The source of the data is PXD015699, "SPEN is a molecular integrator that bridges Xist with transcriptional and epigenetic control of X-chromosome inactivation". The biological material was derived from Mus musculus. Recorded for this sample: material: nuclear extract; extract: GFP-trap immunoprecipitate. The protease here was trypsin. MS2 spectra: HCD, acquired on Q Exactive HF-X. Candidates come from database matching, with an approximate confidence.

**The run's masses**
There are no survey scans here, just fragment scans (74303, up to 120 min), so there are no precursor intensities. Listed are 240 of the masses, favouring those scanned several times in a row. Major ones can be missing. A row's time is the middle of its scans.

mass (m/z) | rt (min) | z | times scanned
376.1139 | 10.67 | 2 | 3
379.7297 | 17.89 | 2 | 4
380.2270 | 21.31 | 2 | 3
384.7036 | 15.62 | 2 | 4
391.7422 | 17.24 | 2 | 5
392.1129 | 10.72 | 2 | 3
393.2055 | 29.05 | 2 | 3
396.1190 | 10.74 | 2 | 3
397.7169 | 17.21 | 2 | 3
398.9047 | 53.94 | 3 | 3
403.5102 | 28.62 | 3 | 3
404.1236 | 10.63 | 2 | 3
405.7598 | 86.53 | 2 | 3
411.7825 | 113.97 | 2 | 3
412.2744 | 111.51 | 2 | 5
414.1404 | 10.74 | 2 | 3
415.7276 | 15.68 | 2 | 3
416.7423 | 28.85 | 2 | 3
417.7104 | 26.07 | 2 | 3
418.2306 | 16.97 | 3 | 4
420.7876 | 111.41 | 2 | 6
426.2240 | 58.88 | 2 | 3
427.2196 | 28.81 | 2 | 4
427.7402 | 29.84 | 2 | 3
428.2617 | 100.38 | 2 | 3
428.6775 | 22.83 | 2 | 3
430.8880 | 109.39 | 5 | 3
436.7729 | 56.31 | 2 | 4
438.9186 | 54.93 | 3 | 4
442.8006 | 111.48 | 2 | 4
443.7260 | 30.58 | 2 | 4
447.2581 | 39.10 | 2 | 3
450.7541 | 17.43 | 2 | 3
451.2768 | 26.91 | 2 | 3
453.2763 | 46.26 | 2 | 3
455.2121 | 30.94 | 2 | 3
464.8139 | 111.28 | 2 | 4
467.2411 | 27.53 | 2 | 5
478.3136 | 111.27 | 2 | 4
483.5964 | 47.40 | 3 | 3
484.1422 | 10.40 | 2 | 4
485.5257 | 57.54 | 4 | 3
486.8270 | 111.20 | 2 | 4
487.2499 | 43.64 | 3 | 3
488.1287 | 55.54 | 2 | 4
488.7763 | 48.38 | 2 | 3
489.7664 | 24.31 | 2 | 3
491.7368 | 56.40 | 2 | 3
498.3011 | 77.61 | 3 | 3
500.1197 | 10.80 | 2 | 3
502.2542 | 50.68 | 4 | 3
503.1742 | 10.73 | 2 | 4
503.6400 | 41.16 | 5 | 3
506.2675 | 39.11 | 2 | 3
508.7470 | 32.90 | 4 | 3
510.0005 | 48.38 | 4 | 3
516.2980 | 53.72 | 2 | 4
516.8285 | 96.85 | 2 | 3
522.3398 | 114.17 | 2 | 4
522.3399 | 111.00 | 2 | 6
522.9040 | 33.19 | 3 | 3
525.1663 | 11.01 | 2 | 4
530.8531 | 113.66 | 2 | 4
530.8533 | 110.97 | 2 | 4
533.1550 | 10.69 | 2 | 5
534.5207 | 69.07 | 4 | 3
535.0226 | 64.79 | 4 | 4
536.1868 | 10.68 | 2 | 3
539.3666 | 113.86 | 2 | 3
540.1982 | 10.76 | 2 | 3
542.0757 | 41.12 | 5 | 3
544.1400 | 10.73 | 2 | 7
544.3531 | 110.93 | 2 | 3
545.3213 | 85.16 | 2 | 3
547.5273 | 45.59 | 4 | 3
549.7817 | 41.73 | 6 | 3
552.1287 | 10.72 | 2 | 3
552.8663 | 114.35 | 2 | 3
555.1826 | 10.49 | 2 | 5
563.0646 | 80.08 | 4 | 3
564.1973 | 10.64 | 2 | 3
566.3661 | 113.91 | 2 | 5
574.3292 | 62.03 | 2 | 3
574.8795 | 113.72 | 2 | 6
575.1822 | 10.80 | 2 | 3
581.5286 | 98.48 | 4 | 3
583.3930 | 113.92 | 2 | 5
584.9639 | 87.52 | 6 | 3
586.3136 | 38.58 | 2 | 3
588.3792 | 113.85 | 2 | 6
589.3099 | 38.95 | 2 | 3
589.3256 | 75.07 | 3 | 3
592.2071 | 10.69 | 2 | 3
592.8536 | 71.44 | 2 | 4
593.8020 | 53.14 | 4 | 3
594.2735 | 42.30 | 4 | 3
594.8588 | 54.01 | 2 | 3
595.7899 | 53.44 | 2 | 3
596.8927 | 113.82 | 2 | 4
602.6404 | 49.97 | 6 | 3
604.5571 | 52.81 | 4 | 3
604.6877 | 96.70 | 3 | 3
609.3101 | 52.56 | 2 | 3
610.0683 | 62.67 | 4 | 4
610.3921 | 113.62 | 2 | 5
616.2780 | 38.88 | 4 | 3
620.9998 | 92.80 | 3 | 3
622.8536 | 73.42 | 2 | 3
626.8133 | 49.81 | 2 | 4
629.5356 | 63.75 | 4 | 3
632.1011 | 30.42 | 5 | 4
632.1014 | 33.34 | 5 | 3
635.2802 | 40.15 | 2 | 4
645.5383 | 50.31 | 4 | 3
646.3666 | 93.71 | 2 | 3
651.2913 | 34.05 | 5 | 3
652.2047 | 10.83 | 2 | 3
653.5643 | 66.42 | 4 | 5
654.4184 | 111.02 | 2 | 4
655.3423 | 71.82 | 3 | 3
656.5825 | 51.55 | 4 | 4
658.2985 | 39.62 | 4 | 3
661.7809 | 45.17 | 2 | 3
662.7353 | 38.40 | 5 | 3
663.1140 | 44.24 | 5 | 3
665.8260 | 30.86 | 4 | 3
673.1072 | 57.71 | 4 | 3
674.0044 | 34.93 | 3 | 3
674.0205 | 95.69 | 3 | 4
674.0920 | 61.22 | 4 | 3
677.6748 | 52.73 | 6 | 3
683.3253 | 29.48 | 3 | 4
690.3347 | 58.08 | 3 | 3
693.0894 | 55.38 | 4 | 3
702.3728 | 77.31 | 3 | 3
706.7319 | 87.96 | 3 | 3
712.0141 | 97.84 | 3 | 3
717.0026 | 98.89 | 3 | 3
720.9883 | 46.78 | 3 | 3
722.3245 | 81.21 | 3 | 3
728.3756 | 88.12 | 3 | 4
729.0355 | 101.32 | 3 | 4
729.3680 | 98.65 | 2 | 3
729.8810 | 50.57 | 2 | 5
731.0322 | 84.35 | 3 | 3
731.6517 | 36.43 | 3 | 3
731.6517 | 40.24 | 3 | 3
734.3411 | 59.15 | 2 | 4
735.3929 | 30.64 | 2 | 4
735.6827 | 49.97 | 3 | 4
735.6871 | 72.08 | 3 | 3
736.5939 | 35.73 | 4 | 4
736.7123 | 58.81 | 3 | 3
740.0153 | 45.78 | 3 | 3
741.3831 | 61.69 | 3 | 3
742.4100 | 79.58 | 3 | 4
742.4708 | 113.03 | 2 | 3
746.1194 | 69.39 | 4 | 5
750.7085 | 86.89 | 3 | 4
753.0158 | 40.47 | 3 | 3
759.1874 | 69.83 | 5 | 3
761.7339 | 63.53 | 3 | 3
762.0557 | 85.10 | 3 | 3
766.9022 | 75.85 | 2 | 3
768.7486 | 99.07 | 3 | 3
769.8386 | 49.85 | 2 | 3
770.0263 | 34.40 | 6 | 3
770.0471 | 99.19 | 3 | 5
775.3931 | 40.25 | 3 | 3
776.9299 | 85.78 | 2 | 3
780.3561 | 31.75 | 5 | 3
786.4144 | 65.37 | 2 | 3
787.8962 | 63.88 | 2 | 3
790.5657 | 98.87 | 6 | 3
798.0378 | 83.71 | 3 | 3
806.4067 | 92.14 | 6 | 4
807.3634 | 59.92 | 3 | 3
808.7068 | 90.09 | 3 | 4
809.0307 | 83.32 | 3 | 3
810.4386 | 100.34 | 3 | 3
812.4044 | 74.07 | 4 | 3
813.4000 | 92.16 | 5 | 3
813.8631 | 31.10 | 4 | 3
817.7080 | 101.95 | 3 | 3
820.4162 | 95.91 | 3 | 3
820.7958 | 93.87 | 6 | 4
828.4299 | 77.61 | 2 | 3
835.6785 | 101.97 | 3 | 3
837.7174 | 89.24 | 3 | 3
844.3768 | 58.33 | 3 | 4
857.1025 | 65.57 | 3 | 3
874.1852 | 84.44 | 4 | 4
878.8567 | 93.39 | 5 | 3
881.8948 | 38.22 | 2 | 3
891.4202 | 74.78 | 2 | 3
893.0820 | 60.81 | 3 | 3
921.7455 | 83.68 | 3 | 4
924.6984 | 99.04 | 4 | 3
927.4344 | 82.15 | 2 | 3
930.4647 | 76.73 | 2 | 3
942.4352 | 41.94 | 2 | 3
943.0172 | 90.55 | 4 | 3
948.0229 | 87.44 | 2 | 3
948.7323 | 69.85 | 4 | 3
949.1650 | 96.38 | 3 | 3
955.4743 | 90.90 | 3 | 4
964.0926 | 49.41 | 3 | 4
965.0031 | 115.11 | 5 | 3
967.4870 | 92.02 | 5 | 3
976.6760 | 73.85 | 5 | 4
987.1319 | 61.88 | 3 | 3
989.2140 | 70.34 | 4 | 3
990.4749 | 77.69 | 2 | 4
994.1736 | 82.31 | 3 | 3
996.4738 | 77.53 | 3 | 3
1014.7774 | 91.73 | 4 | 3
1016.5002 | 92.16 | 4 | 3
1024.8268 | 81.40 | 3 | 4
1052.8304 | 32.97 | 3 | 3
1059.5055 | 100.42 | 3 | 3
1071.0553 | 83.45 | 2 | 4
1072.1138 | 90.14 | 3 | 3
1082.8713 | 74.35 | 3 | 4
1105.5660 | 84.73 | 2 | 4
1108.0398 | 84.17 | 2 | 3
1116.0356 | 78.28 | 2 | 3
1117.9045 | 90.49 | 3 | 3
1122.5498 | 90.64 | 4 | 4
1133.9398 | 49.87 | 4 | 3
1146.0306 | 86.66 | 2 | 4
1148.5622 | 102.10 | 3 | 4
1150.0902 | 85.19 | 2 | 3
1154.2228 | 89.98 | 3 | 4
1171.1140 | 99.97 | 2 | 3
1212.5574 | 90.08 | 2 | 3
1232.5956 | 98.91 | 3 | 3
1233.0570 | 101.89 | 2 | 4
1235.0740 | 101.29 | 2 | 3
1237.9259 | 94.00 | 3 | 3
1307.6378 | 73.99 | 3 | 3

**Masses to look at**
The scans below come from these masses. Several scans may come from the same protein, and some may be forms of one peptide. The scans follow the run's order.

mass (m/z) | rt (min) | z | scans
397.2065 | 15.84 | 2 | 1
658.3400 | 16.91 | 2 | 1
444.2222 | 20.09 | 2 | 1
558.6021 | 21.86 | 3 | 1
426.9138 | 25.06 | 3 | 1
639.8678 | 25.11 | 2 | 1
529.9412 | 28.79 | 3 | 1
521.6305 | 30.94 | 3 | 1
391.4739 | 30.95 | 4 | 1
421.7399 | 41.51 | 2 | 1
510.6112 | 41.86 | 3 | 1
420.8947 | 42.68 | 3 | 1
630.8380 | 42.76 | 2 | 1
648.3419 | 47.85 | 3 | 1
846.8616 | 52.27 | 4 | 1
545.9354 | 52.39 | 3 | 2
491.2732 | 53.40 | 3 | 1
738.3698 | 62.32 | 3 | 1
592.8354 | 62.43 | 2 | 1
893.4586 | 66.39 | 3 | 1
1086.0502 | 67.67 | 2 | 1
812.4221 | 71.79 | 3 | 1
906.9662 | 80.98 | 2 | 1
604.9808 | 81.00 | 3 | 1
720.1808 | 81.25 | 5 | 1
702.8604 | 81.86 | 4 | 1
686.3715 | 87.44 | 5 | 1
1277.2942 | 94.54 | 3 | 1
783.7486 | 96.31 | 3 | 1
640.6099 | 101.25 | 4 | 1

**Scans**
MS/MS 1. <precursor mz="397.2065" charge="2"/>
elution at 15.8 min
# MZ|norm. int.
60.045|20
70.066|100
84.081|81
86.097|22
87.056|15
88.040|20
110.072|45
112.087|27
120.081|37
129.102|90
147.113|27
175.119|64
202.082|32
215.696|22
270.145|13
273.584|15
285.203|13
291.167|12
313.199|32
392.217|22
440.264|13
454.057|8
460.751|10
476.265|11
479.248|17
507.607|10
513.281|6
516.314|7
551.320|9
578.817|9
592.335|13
Possible sequences:
#1 SNLSTSGK: 0.99
From: CCR4-NOT transcription complex subunit 2 (Cnot2, Q8C5L3)
Annotated peaks: 129.10 is y1-H2O; 84.08 is K-NH3 immonium; 202.08 is b2; 147.11 is y1; 86.10 is L/I immonium; 392.22 is y4; 60.05 is a1; 479.25 is y5; 87.06 is N immonium; 592.34 is y6; 291.17 is y3

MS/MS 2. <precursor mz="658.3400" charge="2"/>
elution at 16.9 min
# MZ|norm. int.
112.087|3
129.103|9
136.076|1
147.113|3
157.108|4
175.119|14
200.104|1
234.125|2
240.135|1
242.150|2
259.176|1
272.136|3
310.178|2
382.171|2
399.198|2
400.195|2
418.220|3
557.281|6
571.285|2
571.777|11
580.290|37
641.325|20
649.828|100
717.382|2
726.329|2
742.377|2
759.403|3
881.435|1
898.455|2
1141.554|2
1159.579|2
Possible sequences:
#1 NFRGQRPGGGNR: 0.90
From: Nucleolar RNA helicase 2 (Ddx21, Q9JIK5)
Annotated peaks: 649.83 is precursor-NH3^2+; 175.12 is y1; 557.28 is y6; 157.11 is y1-H2O; 759.40 is b6; 112.09 is R-NH3 immonium; 418.22 is b3; 272.14 is y2-NH3; 1141.55 is b11; 571.29 is b11^2+; 234.13 is a2; 742.38 is b6-NH3; 898.46 is y9; 881.44 is y9-NH3

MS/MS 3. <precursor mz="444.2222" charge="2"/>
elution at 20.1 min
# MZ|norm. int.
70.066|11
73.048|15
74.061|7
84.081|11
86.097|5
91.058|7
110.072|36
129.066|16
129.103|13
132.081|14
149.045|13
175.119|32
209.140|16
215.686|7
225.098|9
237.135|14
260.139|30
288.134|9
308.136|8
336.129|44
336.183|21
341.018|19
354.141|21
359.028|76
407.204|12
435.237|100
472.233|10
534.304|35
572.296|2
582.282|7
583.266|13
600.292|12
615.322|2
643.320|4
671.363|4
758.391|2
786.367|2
Possible sequences:
#1 ESHVPYR: 0.99
From: Kinesin-like protein KIFC1 (Kifc1, Q9QWT9)
Annotated peaks: 435.24 is y3; 336.13 is b3-H2O; 110.07 is H immonium; 534.30 is y4; 175.12 is y1; 336.18 is y5^2+; 354.14 is b3; 209.14 is internal-HV-CO; 237.14 is internal-HV; 70.07 is P immonium; 225.10 is internal-SH; 671.36 is y5; 758.39 is y6

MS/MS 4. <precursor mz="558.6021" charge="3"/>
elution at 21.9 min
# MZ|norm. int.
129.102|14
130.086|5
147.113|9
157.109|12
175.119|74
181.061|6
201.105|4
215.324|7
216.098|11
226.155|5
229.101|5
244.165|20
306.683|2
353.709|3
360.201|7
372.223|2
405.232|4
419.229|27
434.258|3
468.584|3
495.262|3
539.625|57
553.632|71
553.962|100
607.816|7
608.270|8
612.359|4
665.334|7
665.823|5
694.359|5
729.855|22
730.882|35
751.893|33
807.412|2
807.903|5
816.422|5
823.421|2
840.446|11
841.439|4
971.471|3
Possible sequences:
#1 SQEDMSEPVRRDPK: 0.90
From: CLIP-associating protein 2 (Clasp2, Q8BRT1)
Annotated peaks: 729.86 is y12^2+; 244.17 is y2; 129.10 is y1-H2O; 216.10 is b2; 147.11 is y1; 607.82 is y10^2+; 665.33 is y11^2+; 130.09 is y1-NH3; 226.16 is y2-H2O; 434.26 is y7^2+

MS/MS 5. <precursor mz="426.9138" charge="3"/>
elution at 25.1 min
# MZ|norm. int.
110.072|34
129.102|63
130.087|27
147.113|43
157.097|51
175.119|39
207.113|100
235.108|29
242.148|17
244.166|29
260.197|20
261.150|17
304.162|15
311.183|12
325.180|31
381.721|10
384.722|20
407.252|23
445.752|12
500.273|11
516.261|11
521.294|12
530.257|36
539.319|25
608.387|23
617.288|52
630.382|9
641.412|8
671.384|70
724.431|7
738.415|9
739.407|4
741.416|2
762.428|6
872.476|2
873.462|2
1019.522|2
Possible sequences:
#1 RLHNQLQELK: 0.99
From: Kinesin-like protein KIFC1 (Kifc1, Q9QWT9)
Annotated peaks: 129.10 is y1-H2O; 147.11 is y1; 110.07 is H immonium; 325.18 is b5^2+; 130.09 is y1-NH3; 407.25 is b3; 260.20 is y2; 261.15 is b4^2+; 521.29 is b4; 445.75 is b7^2+; 500.27 is y4-NH3; 381.72 is b6^2+; 630.38 is y5; 741.42 is y6-NH3; 872.48 is y7; 873.46 is b7-NH3

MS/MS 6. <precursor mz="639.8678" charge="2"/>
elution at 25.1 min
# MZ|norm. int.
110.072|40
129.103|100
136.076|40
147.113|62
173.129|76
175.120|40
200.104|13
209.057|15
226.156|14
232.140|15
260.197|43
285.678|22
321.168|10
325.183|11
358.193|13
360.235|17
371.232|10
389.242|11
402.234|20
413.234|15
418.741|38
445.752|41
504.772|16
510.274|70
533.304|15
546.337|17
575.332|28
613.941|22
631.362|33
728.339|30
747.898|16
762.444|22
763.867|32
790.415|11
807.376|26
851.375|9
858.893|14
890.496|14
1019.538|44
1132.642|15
The same neutral mass as scan 5, at another charge and at about the same time. Shared peaks include that scan's b5^2+, b7^2+, y1 and y2.
Possible sequences:
#1 RLHNQLQELK: 0.99
From: Kinesin-like protein KIFC1 (Kifc1, Q9QWT9)
Annotated peaks: 129.10 is y1-H2O; 510.27 is b8^2+; 147.11 is y1; 1019.54 is b8; 260.20 is y2; 445.75 is b7^2+; 110.07 is H immonium; 631.36 is precursor-NH3^2+; 762.44 is b6; 890.50 is b7; 325.18 is b5^2+; 389.24 is y3; 371.23 is y3-H2O

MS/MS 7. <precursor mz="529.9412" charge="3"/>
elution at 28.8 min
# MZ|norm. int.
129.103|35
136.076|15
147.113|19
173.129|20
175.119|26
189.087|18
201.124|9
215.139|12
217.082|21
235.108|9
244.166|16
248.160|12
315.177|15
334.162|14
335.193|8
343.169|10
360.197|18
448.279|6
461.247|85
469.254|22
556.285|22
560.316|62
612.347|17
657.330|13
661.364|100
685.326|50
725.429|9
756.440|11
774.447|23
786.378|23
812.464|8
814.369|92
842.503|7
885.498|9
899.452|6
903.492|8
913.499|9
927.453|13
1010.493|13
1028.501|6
Possible sequences:
#1 RASPGSEELTVTNAR: 0.99
From: Kinesin-like protein KIFC1 (Kifc1, Q9QWT9)
Annotated peaks: 661.36 is y6; 814.37 is b8; 461.25 is y4; 560.32 is y5; 685.33 is b7; 175.12 is y1; 786.38 is a8; 774.45 is y7; 556.29 is b6; 469.25 is b5; 217.08 is internal-SE; 173.13 is internal-TV-CO; 360.20 is y3; 189.09 is internal-SE-CO; 315.18 is b3; 334.16 is b7-H2O^2+; 1010.49 is b10-H2O; 927.45 is b9; 657.33 is a7; 215.14 is internal-LT; 756.44 is y7-H2O; 343.17 is b7^2+; 201.12 is internal-TV; 903.49 is y8; 1028.50 is b10
Probable co-eluting peptide: RINVELSTK, charge 2, m/z 530.31; its peaks: 147.11 is y1; 248.16 is y2; 335.19 is y3; 448.28 is y4; 612.35 is b5; 725.43 is b6; 812.46 is b7

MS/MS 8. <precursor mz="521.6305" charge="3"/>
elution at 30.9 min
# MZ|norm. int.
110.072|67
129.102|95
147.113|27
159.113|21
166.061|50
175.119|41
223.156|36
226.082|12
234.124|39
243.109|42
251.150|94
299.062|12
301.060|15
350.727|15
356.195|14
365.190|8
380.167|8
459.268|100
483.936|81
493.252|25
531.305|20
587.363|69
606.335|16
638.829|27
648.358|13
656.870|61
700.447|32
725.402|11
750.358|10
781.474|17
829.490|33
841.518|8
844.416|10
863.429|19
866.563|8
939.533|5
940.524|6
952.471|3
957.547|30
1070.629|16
Possible sequences:
#1 LHNQLQELKGNIR: 0.99
From: Kinesin-like protein KIFC1 (Kifc1, Q9QWT9)
Annotated peaks: 459.27 is y4; 251.15 is b2; 483.94 is y12^3+; 587.36 is y5; 110.07 is H immonium; 656.87 is y11^2+; 243.11 is internal-NQ; 175.12 is y1; 223.16 is a2; 829.49 is y7; 700.45 is y6; 957.55 is y8; 493.25 is b4; 1070.63 is y9; 606.34 is b5; 350.73 is y6^2+; 356.20 is internal-NQL; 648.36 is y11-NH3^2+; 725.40 is y12^2+; 365.19 is b3; 380.17 is internal-HNQ; 940.52 is y8-NH3; 939.53 is y8-H2O

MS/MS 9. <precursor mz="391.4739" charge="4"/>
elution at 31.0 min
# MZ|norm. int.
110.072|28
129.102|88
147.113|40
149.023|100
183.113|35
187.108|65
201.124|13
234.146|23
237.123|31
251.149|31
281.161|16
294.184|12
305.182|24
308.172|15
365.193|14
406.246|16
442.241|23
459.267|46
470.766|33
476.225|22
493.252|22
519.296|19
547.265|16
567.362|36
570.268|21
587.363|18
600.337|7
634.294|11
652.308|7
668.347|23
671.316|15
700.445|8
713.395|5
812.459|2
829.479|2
The same neutral mass as scan 8, in a different charge state and at about the same time. Recurring here: scan 8's b2, b3, b4, y4, y5, y6 and y7.
Possible sequences:
#1 LHNQLQELKGNIR: 0.99
From: Kinesin-like protein KIFC1 (Kifc1, Q9QWT9)
Annotated peaks: 459.27 is y4; 470.77 is y8-NH3^2+; 251.15 is b2; 110.07 is H immonium; 442.24 is y4-NH3; 476.23 is b4-NH3; 493.25 is b4; 587.36 is y5; 406.25 is y7-H2O^2+; 365.19 is b3; 294.18 is y5^2+; 700.45 is y6; 829.48 is y7; 812.46 is y7-NH3

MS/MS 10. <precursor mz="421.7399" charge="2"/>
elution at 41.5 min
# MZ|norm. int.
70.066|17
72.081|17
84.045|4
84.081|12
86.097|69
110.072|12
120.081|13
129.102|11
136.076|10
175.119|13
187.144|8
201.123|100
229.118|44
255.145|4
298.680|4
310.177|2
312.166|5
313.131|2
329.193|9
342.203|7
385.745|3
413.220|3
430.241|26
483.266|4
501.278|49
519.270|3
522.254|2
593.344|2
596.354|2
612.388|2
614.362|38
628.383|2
Possible sequences:
#1 DLLATGPR: 0.99
From: Kinesin-like protein KIFC1 (Kifc1, Q9QWT9)
Annotated peaks: 201.12 is a2; 86.10 is L/I immonium; 501.28 is y5; 229.12 is b2; 614.36 is y6; 430.24 is y4; 70.07 is P immonium; 175.12 is y1; 329.19 is y3; 342.20 is b3; 312.17 is y3-NH3; 255.15 is y2-NH3; 298.68 is y6-H2O^2+; 483.27 is y5-H2O; 596.35 is y6-H2O

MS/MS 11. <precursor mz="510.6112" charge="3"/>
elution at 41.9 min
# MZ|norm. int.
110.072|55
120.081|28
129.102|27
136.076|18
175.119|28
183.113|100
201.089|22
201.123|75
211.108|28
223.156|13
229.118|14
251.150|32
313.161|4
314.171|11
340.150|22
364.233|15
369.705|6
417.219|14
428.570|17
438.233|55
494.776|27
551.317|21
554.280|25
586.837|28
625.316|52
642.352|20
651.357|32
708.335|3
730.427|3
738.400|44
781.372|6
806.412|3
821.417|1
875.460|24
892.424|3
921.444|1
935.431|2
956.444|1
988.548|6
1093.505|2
Possible sequences:
#1 EVEALLHLAHQNR: 0.99
From: Kinesin-like protein KIFC1 (Kifc1, Q9QWT9)
Annotated peaks: 201.12 is a2; 110.07 is H immonium; 438.23 is y7^2+; 625.32 is y5; 738.40 is y6; 651.36 is y11^2+; 251.15 is internal-LH; 175.12 is y1; 586.84 is y10^2+; 211.11 is b2-H2O; 494.78 is y8^2+; 554.28 is y4; 875.46 is y7; 201.09 is internal-EA; 340.15 is b3-H2O; 551.32 is y9^2+; 642.35 is y11-H2O^2+; 364.23 is internal-LLH; 229.12 is b2; 417.22 is y3; 223.16 is internal-LH-CO; 314.17 is internal-EAL; 369.71 is y6^2+; 988.55 is y8; 313.16 is y5^2+

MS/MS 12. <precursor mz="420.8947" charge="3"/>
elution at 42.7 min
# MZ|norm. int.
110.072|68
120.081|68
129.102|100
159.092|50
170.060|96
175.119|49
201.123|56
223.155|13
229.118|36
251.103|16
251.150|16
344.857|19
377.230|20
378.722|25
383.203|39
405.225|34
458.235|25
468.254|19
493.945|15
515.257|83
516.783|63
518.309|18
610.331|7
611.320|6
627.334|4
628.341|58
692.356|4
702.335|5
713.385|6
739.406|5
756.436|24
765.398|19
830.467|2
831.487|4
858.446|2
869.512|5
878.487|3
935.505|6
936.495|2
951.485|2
Possible sequences:
#1 LDPGLHLGPGER: 0.99
From: Kinesin-like protein KIFC1 (Kifc1, Q9QWT9)
Annotated peaks: 515.26 is y5; 110.07 is H immonium; 516.78 is y10^2+; 628.34 is y6; 201.12 is a2; 175.12 is y1; 383.20 is y7^2+; 229.12 is b2; 405.23 is internal-PGLH; 458.24 is y4; 765.40 is y7; 344.86 is y10^3+; 468.25 is y9^2+; 518.31 is internal-PGLHL; 251.15 is internal-LH; 223.16 is internal-LH-CO; 610.33 is y6-H2O; 611.32 is y6-NH3; 935.51 is y9; 878.49 is y8

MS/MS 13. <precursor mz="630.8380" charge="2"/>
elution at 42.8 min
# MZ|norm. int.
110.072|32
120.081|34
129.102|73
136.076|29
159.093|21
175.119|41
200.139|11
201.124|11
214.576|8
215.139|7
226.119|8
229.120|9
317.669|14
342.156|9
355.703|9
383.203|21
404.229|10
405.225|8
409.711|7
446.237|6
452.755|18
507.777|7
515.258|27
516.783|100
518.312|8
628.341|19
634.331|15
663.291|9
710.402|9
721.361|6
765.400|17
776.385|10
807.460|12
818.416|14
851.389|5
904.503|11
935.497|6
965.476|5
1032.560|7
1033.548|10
The same neutral mass as scan 12, in a different charge state and at about the same time. Recurring here: that scan's b2, y1, y5, y6, y7, y7^2+ and y10^2+.
Possible sequences:
#1 LDPGLHLGPGER: 0.99
From: Kinesin-like protein KIFC1 (Kifc1, Q9QWT9)
Annotated peaks: 516.78 is y10^2+; 175.12 is y1; 110.07 is H immonium; 515.26 is y5; 383.20 is y7^2+; 628.34 is y6; 765.40 is y7; 201.12 is a2; 229.12 is b2; 405.23 is internal-PGLH; 518.31 is internal-PGLHL; 1032.56 is y10; 507.78 is y10-H2O^2+

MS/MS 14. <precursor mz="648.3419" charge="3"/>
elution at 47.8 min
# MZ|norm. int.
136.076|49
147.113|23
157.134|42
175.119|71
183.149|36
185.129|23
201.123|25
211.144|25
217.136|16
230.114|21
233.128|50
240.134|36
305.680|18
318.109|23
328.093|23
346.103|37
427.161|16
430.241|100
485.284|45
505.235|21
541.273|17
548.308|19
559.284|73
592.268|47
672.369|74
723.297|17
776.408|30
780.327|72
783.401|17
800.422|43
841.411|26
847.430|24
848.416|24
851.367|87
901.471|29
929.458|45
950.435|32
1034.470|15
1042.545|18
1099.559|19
Possible sequences:
#1 ALDTAKEAEITQIEPTGR: 0.90
From: Bromodomain-containing protein 7 (Brd7, O88665)
Annotated peaks: 430.24 is y4; 672.37 is y6; 559.28 is y5; 175.12 is y1; 929.46 is b9; 800.42 is b8; 157.13 is a2; 901.47 is y8; 847.43 is b16-H2O^2+; 185.13 is b2; 230.11 is internal-TQ; 1042.55 is b10; 541.27 is y5-H2O

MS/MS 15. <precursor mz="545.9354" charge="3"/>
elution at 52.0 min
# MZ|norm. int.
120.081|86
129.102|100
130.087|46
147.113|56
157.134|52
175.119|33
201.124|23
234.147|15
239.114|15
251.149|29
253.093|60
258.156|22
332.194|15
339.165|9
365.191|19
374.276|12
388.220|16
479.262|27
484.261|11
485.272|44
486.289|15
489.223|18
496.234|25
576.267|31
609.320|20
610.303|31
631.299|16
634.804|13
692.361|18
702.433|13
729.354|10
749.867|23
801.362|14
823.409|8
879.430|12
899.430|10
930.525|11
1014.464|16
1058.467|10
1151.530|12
Possible sequences:
#1 HDFSFDRVFPPGSK: 0.90
From: Kinesin-like protein KIFC1 (Kifc1, Q9QWT9)
Annotated peaks: 129.10 is y1-H2O; 120.08 is F immonium; 253.09 is b2; 147.11 is y1; 130.09 is y1-NH3; 485.27 is y5; 576.27 is b9^2+; 610.30 is y11-NH3^2+; 749.87 is y13^2+; 692.36 is y12^2+; 388.22 is y4; 234.15 is y2; 1151.53 is b9; 339.17 is internal-PPGS
Probable co-eluting peptide: LHNMIVDLDNVVKK, charge 3, m/z 546.64; its peaks: 251.15 is b2; 365.19 is b3; 374.28 is y3; 496.23 is b4; 609.32 is b5; 823.41 is b7; 930.53 is y8

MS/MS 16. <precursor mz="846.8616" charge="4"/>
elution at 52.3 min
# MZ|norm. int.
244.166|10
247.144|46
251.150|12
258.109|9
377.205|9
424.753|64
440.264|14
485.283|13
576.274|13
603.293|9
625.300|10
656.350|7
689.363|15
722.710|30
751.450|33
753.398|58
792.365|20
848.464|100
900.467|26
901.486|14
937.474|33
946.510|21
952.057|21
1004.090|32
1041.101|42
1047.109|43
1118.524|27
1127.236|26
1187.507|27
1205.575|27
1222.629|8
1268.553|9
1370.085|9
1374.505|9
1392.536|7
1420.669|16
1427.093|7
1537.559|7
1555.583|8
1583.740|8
Possible sequences:
#1 FVEGVDSDYHDENMYYSQSSMFPHRSEK: 0.90
From: CCR4-NOT transcription complex subunit 2 (Cnot2, Q8C5L3)
Annotated peaks: 753.40 is y6; 247.14 is b2; 1118.52 is y9; 1205.58 is y10; 900.47 is y7; 792.37 is y13^2+; 1420.67 is y12; 1268.55 is y20^2+; 377.21 is y6^2+; 603.29 is y10^2+; 1583.74 is y13; 656.35 is y5; 1427.09 is y23^2+

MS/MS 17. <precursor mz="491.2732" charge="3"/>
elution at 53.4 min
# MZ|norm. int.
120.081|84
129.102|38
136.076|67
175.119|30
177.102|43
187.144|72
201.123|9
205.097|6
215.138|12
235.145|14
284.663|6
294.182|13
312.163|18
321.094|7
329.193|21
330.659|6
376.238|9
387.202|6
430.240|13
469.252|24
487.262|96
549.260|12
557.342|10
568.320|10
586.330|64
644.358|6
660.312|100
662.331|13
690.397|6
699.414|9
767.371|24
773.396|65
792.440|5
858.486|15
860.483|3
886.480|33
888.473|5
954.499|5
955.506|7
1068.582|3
Possible sequences:
#1 MRSGIDILVGTPGR: 0.99
From: Nucleolar RNA helicase 2 (Ddx21, Q9JIK5)
Annotated peaks: 660.31 is b6; 487.26 is y5; 773.40 is b7; 586.33 is y6; 886.48 is b8; 175.12 is y1; 469.25 is y5-H2O; 329.19 is y3; 312.16 is y3-NH3; 858.49 is a8; 430.24 is y4; 568.32 is y6-H2O; 699.41 is y7; 387.20 is b7^2+; 284.66 is y6-H2O^2+; 330.66 is b6^2+

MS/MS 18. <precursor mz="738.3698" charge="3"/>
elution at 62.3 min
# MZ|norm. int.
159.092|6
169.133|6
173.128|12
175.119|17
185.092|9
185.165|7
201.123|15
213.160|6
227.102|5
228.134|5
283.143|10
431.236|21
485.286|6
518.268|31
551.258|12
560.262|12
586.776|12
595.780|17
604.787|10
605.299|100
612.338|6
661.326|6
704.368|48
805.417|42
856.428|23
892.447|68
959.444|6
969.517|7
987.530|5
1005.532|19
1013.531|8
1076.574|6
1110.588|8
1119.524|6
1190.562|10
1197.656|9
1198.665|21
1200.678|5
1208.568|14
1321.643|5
Possible sequences:
#1 SGS[Phospho]PGRVLTTTALSTVSSGAQR: 0.65
#2 S[Phospho]GSPGRVLTTTALSTVSSGAQR: 0.10
#3 SGSPGRVLT[Phospho]TTALSTVSSGAQR: 0.10
Localization is not certain.
From: CLIP-associating protein 2 (Clasp2, Q8BRT1)
Annotated peaks for the leading candidate: 605.30 is y6; 892.45 is y9; 704.37 is y7; 805.42 is y8; 518.27 is y5; 431.24 is y4; 1005.53 is y10; 175.12 is y1; 595.78 is b12-H2O^2+; 201.12 is internal-LS; 1208.57 is b12; 173.13 is internal-LS-CO; 560.26 is b11-H2O^2+; 604.79 is b12^2+; 1190.56 is b12-H2O; 1110.59 is b12-H3PO4; 185.17 is internal-VL-CO; 1076.57 is y11; 661.33 is b13^2+; 1119.52 is b11-H2O; 612.34 is b13-H3PO4^2+; 213.16 is internal-VL; 1321.64 is b13; 987.53 is y10-H2O

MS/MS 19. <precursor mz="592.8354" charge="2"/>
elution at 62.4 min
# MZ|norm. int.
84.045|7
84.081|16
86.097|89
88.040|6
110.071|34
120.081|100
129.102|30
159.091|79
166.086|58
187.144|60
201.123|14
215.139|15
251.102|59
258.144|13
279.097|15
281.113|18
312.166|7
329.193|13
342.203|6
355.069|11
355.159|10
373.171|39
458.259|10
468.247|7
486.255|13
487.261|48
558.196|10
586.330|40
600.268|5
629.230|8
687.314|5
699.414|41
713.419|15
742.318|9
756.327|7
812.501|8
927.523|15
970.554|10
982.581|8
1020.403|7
Compared with scan 17, this peptide measures about 287.14 Da lighter. The peaks in common include scan 17's y3, y5, y6 and y7. Shifted by that mass: scan 17's b6 to 373.17 (b4 here), b7 to 486.26 (b5 here).
Possible sequences:
#1 SGIDILVGTPGR: 0.99
From: Nucleolar RNA helicase 2 (Ddx21, Q9JIK5)
Annotated peaks: 86.10 is L/I immonium; 487.26 is y5; 699.41 is y7; 586.33 is y6; 373.17 is b4; 927.52 is y9; 329.19 is y3; 258.14 is b3; 486.26 is b5; 458.26 is a5; 355.16 is b4-H2O; 812.50 is y8; 468.25 is b5-H2O; 312.17 is y3-NH3; 342.20 is internal-IDI; 88.04 is D immonium

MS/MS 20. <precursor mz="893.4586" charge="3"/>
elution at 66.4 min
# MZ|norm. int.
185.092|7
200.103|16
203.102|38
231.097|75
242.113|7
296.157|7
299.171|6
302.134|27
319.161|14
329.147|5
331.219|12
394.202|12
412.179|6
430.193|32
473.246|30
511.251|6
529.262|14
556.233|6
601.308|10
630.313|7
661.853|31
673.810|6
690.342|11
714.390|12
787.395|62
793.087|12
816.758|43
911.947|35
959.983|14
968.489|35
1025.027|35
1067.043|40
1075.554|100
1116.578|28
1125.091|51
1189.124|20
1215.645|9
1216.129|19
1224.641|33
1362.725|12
Possible sequences:
#1 TEAQVTLLAEQGDRLYGLEMERR: 0.90
From: Kinesin-like protein KIFC1 (Kifc1, Q9QWT9)
Annotated peaks: 1075.55 is y18^2+; 231.10 is b2; 1125.09 is y19^2+; 816.76 is y21^3+; 1067.04 is y18-NH3^2+; 203.10 is a2; 911.95 is y15^2+; 968.49 is y16^2+; 1025.03 is y17^2+; 1224.64 is y21^2+; 430.19 is b4; 661.85 is y10^2+; 1116.58 is y19-NH3^2+; 302.13 is b3; 1189.12 is y20^2+; 1216.13 is y21-NH3^2+; 200.10 is internal-AQ; 959.98 is y16-NH3^2+; 529.26 is b5; 331.22 is y2; 296.16 is y4^2+; 630.31 is b6; 511.25 is b5-H2O; 299.17 is internal-AQV; 412.18 is b4-H2O; 329.15 is internal-EAQ

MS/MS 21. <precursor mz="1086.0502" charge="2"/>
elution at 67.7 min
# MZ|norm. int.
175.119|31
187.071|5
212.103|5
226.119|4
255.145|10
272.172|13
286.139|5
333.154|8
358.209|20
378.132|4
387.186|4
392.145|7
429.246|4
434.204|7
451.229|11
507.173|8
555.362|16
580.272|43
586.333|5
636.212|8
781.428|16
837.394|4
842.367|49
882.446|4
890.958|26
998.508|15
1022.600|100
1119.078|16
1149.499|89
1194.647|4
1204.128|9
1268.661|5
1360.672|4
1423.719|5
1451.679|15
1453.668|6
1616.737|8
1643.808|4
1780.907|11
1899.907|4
Possible sequences:
#1 TFTMEGGPRGDPQLEGLIPR: 0.90
From: Kinesin-like protein KIFC1 (Kifc1, Q9QWT9)
Annotated peaks: 1022.60 is y9; 1149.50 is b11; 175.12 is y1; 555.36 is y5; 781.43 is y15^2+; 272.17 is y2; 255.15 is y2-NH3; 1616.74 is b15; 212.10 is internal-GGP; 187.07 is internal-EG; 226.12 is internal-PQ; 1194.65 is y11

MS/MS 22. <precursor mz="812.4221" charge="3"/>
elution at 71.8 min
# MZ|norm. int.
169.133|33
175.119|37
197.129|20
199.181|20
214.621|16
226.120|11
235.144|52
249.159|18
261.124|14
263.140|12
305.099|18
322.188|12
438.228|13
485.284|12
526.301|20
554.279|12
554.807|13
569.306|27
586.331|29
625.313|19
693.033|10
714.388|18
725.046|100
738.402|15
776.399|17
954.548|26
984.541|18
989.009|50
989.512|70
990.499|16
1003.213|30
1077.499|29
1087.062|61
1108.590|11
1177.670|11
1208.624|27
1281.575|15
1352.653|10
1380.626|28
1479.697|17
Relative to scan 11, the neutral mass is about 905.43 Da heavier. Recurring here: that scan's y1, y4, y5, y6 and y7^2+.
Possible sequences:
#1 YVPVSCEKEVEALLHLAHQNR: 0.90
From: Kinesin-like protein KIFC1 (Kifc1, Q9QWT9)
Annotated peaks: 725.05 is y19^3+; 989.51 is y17^2+ 13C; 1087.06 is y19^2+; 235.14 is a2; 989.01 is y17^2+; 175.12 is y1; 625.31 is y5; 738.40 is y6; 438.23 is y7^2+; 554.28 is y4; 322.19 is internal-HLA; 263.14 is b2

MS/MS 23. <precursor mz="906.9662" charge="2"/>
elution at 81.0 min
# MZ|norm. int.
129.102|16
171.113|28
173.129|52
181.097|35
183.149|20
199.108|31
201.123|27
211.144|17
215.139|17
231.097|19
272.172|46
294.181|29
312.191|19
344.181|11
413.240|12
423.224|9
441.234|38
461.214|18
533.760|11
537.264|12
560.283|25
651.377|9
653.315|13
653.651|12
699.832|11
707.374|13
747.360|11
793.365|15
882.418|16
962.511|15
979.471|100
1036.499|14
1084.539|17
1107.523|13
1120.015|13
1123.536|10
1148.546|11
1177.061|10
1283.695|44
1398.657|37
Possible sequences:
#1 GLQCGAPLNLVDLAGSER: 0.60
From: Kinesin-like protein KIFC1 (Kifc1, Q9QWT9), if the peptide is right
Annotated peaks: 1283.70 is y12; 171.11 is b2; 747.36 is y7
Probable co-eluting peptide: SLFGEDEKELGEETEIIPTLEPLPPHEVPGHQSVFMNEPR, charge 5, m/z 906.25; its peaks: 201.12 is b2; 272.17 is y2; 793.37 is y6; 979.47 is y8; 1107.52 is y9; 1148.55 is b10; 1398.66 is y12

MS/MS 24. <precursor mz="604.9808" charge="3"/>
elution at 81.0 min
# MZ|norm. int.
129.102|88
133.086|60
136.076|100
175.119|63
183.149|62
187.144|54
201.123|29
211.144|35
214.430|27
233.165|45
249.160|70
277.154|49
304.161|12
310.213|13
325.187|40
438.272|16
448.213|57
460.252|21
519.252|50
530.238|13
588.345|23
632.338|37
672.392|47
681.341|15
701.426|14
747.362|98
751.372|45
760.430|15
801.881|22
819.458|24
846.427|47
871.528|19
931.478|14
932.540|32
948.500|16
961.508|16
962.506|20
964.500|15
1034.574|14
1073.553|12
Possible sequences:
#1 GLQCGAPLNLVDLAGSER: 0.99
From: Kinesin-like protein KIFC1 (Kifc1, Q9QWT9)
Annotated peaks: 747.36 is y7; 175.12 is y1; 448.21 is y4; 519.25 is y5; 846.43 is y8; 325.19 is internal-PLN; 632.34 is y6; 438.27 is internal-PLNL; 530.24 is b6; 1073.55 is y10; 304.16 is y2

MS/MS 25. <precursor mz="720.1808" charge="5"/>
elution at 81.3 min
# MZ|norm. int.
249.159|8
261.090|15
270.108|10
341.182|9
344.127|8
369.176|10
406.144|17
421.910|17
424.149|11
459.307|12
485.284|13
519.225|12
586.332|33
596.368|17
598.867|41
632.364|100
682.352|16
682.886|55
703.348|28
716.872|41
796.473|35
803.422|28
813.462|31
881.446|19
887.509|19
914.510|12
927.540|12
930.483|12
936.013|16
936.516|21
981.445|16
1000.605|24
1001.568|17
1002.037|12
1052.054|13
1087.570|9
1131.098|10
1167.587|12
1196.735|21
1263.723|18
Possible sequences:
#1 EMYLAEQVTNNLKELTQQVTPGDVVSIHGVRK: 0.60
From: Bromodomain-containing protein 7 (Brd7, O88665), if the peptide is right
Annotated peaks: 632.36 is y12^2+; 682.89 is y13^2+; 796.47 is y7; 1263.72 is y12; 406.14 is b3-H2O; 421.91 is y12^3+; 596.37 is y5; 261.09 is b2; 519.23 is b4-H2O; 1167.59 is b20^2+; 459.31 is y4; 424.15 is b3; 270.11 is internal-PGD; 369.18 is internal-PGDV

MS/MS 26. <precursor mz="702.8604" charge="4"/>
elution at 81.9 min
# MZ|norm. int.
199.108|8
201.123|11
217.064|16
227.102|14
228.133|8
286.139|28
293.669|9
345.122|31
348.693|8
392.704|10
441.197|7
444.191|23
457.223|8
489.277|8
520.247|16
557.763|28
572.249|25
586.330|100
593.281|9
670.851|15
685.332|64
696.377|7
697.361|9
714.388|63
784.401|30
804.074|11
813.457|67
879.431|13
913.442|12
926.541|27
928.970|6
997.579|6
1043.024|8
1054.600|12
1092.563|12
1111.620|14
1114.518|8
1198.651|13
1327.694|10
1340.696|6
Possible sequences:
#1 GLDIPEVDLVVQSCPPKDVESYIHR: 0.90
From: Nucleolar RNA helicase 2 (Ddx21, Q9JIK5)
Annotated peaks: 286.14 is b3; 670.85 is y11^2+; 879.43 is y15^2+; 1092.56 is y19^2+; 804.07 is y21^3+; 1043.02 is y18^2+; 928.97 is y16^2+; 1340.70 is y11

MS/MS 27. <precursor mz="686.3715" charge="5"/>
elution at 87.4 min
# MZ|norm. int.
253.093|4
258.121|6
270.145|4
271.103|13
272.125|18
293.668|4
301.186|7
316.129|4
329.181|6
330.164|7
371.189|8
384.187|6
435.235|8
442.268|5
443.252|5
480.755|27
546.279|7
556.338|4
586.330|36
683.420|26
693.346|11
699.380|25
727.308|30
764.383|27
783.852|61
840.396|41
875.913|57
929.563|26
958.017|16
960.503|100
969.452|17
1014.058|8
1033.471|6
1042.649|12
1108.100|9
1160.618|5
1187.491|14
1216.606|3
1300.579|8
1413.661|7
Possible sequences:
#1 LRETQAINSSLSTLGLVIMALSNKESHVPYR: 0.60
From: Kinesin-like protein KIFC1 (Kifc1, Q9QWT9), if the peptide is right
Annotated peaks: 699.38 is b6; 1108.10 is y20^2+; 371.19 is y6-NH3^2+; 435.24 is y3; 1014.06 is y18^2+; 1216.61 is y10

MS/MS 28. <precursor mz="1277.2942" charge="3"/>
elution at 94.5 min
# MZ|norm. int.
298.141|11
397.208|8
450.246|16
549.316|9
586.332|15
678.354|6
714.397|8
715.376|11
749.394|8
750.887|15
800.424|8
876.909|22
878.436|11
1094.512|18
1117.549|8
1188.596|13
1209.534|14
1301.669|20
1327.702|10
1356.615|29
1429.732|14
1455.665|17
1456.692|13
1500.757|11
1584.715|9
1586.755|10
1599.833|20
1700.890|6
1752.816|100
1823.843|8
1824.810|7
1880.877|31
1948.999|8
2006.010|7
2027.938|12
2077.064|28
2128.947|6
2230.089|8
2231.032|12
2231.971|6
Possible sequences:
#1 LESSSQDRLTALQAVTTFGAPAEVFDSEEAEVFQR at M+1: 0.99
From: Bromodomain-containing protein 7 (Brd7, O88665)
Annotated peaks: 1752.82 is y15; 1880.88 is y17; 1356.62 is y11; 2077.06 is b20; 876.91 is y15^2+; 1301.67 is b12; 1599.83 is b15; 1094.51 is y9; 1455.67 is y12; 450.25 is y3; 750.89 is b14^2+; 1209.53 is y10; 1429.73 is b13; 1188.60 is b11; 2027.94 is y18; 298.14 is internal-PAE; 715.38 is b13^2+; 1500.76 is b14; 878.44 is y7; 549.32 is y4; 1584.72 is y13; 1949.00 is b18; 749.39 is y6; 1823.84 is y16; 397.21 is internal-PAEV; 800.42 is b15^2+; 1117.55 is b10; 2006.01 is b19; 1700.89 is b16; 678.35 is y5

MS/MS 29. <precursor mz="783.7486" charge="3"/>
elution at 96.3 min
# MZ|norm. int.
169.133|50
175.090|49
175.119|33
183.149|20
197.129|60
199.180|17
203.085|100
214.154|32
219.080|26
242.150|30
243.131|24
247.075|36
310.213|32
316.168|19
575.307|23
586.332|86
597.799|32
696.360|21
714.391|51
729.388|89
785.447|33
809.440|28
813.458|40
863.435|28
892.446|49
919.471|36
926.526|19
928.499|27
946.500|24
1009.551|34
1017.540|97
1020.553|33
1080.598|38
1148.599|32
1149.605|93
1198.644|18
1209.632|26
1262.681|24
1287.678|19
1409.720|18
Possible sequences:
#1 MAIPVLWEFLEKYPSAEVAR: 0.99
From: Methyl-CpG-binding domain protein 4 (Mbd4, Q9Z2D7)
Annotated peaks: 203.09 is b2; 1017.54 is y17^2+; 1149.61 is y10; 729.39 is y7; 197.13 is internal-PV; 169.13 is internal-PV-CO; 175.09 is a2; 892.45 is y8; 919.47 is y15^2+; 175.12 is y1; 1020.55 is y9; 310.21 is internal-IPV; 1262.68 is y11; 575.31 is y10^2+; 696.36 is y12-H2O^2+; 316.17 is b3; 1409.72 is y12

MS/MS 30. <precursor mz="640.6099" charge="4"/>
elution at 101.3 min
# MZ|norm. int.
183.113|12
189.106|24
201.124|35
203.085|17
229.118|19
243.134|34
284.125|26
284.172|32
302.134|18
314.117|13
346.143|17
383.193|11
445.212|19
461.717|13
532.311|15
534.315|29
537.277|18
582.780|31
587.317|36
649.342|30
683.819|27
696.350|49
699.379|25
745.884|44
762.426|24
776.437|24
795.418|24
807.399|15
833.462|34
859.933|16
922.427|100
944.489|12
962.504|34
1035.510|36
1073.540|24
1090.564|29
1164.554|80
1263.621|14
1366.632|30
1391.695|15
Possible sequences:
#1 LRETQAINSSLSTLGLVIMALSNK: 0.60
From: Kinesin-like protein KIFC1 (Kifc1, Q9QWT9), if the peptide is right
Annotated peaks: 699.38 is b6; 776.44 is y7; 532.31 is y5

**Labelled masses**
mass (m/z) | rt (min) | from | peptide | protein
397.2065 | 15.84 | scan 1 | SNLSTSGK | Cnot2
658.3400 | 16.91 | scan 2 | NFRGQRPGGGNR | Ddx21
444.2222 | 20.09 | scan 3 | ESHVPYR | Kifc1
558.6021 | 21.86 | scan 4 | SQEDMSEPVRRDPK | Clasp2
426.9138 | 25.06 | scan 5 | RLHNQLQELK | Kifc1
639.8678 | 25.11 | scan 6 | RLHNQLQELK | Kifc1
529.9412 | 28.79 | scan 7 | RASPGSEELTVTNAR | Kifc1
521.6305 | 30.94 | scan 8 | LHNQLQELKGNIR | Kifc1
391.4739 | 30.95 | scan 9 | LHNQLQELKGNIR | Kifc1
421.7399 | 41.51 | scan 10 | DLLATGPR | Kifc1
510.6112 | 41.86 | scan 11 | EVEALLHLAHQNR | Kifc1
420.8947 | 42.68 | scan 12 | LDPGLHLGPGER | Kifc1
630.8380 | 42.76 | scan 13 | LDPGLHLGPGER | Kifc1
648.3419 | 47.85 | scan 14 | ALDTAKEAEITQIEPTGR | Brd7
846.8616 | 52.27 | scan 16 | FVEGVDSDYHDENMYYSQSSMFPHRSEK | Cnot2
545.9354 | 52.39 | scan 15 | HDFSFDRVFPPGSK | Kifc1
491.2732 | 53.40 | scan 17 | MRSGIDILVGTPGR | Ddx21
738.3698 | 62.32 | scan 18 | SGS[Phospho]PGRVLTTTALSTVSSGAQR (site uncertain) | Clasp2
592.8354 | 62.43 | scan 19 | SGIDILVGTPGR | Ddx21
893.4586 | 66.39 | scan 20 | TEAQVTLLAEQGDRLYGLEMERR | Kifc1
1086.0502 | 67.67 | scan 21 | TFTMEGGPRGDPQLEGLIPR | Kifc1
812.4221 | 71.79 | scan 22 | YVPVSCEKEVEALLHLAHQNR | Kifc1
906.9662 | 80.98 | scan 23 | GLQCGAPLNLVDLAGSER (uncertain) | Kifc1, if the peptide is right
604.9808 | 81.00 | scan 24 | GLQCGAPLNLVDLAGSER | Kifc1
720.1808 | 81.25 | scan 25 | EMYLAEQVTNNLKELTQQVTPGDVVSIHGVRK (uncertain) | Brd7, if the peptide is right
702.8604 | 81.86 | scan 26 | GLDIPEVDLVVQSCPPKDVESYIHR | Ddx21
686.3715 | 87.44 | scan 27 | LRETQAINSSLSTLGLVIMALSNKESHVPYR (uncertain) | Kifc1, if the peptide is right
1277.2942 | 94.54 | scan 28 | LESSSQDRLTALQAVTTFGAPAEVFDSEEAEVFQR at M+1 | Brd7
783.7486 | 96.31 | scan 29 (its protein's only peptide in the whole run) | MAIPVLWEFLEKYPSAEVAR | Mbd4 (rests on one peptide)
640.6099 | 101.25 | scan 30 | LRETQAINSSLSTLGLVIMALSNK (uncertain) | Kifc1, if the peptide is right

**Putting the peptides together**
- Scans 1 and 16: 2 peptides of CCR4-NOT transcription complex subunit 2 (Cnot2, Q8C5L3). These scans cover residues 29-56 and 300-307 of its 540 residues.
- Scans 2, 17, 19 and 26: 4 peptides of Nucleolar RNA helicase 2 (Ddx21, Q9JIK5). These scans cover residues 377-390, 572-596 and 828-839 of its 851 residues.
- Scans 3, 5, 6, 7, 8, 9, 10, 11, 12, 13, 15, 20, 21, 22 and 24: 12 peptides of Kinesin-like protein KIFC1 (Kifc1, Q9QWT9). These scans cover residues 277-313, 371-384, 418-437, 472-479, 490-525, 555-584 and 611-617 of its 674 residues. Scans 23, 27 and 30 may belong here too.
- Scans 4 and 18: 2 peptides of CLIP-associating protein 2 (Clasp2, Q8BRT1). These scans cover residues 467-488 and 947-960 of its 1286 residues.
- Scans 14 and 28: 2 peptides of Bromodomain-containing protein 7 (Brd7, O88665). These scans cover residues 492-544 of its 651 residues. Scan 25 may belong here too.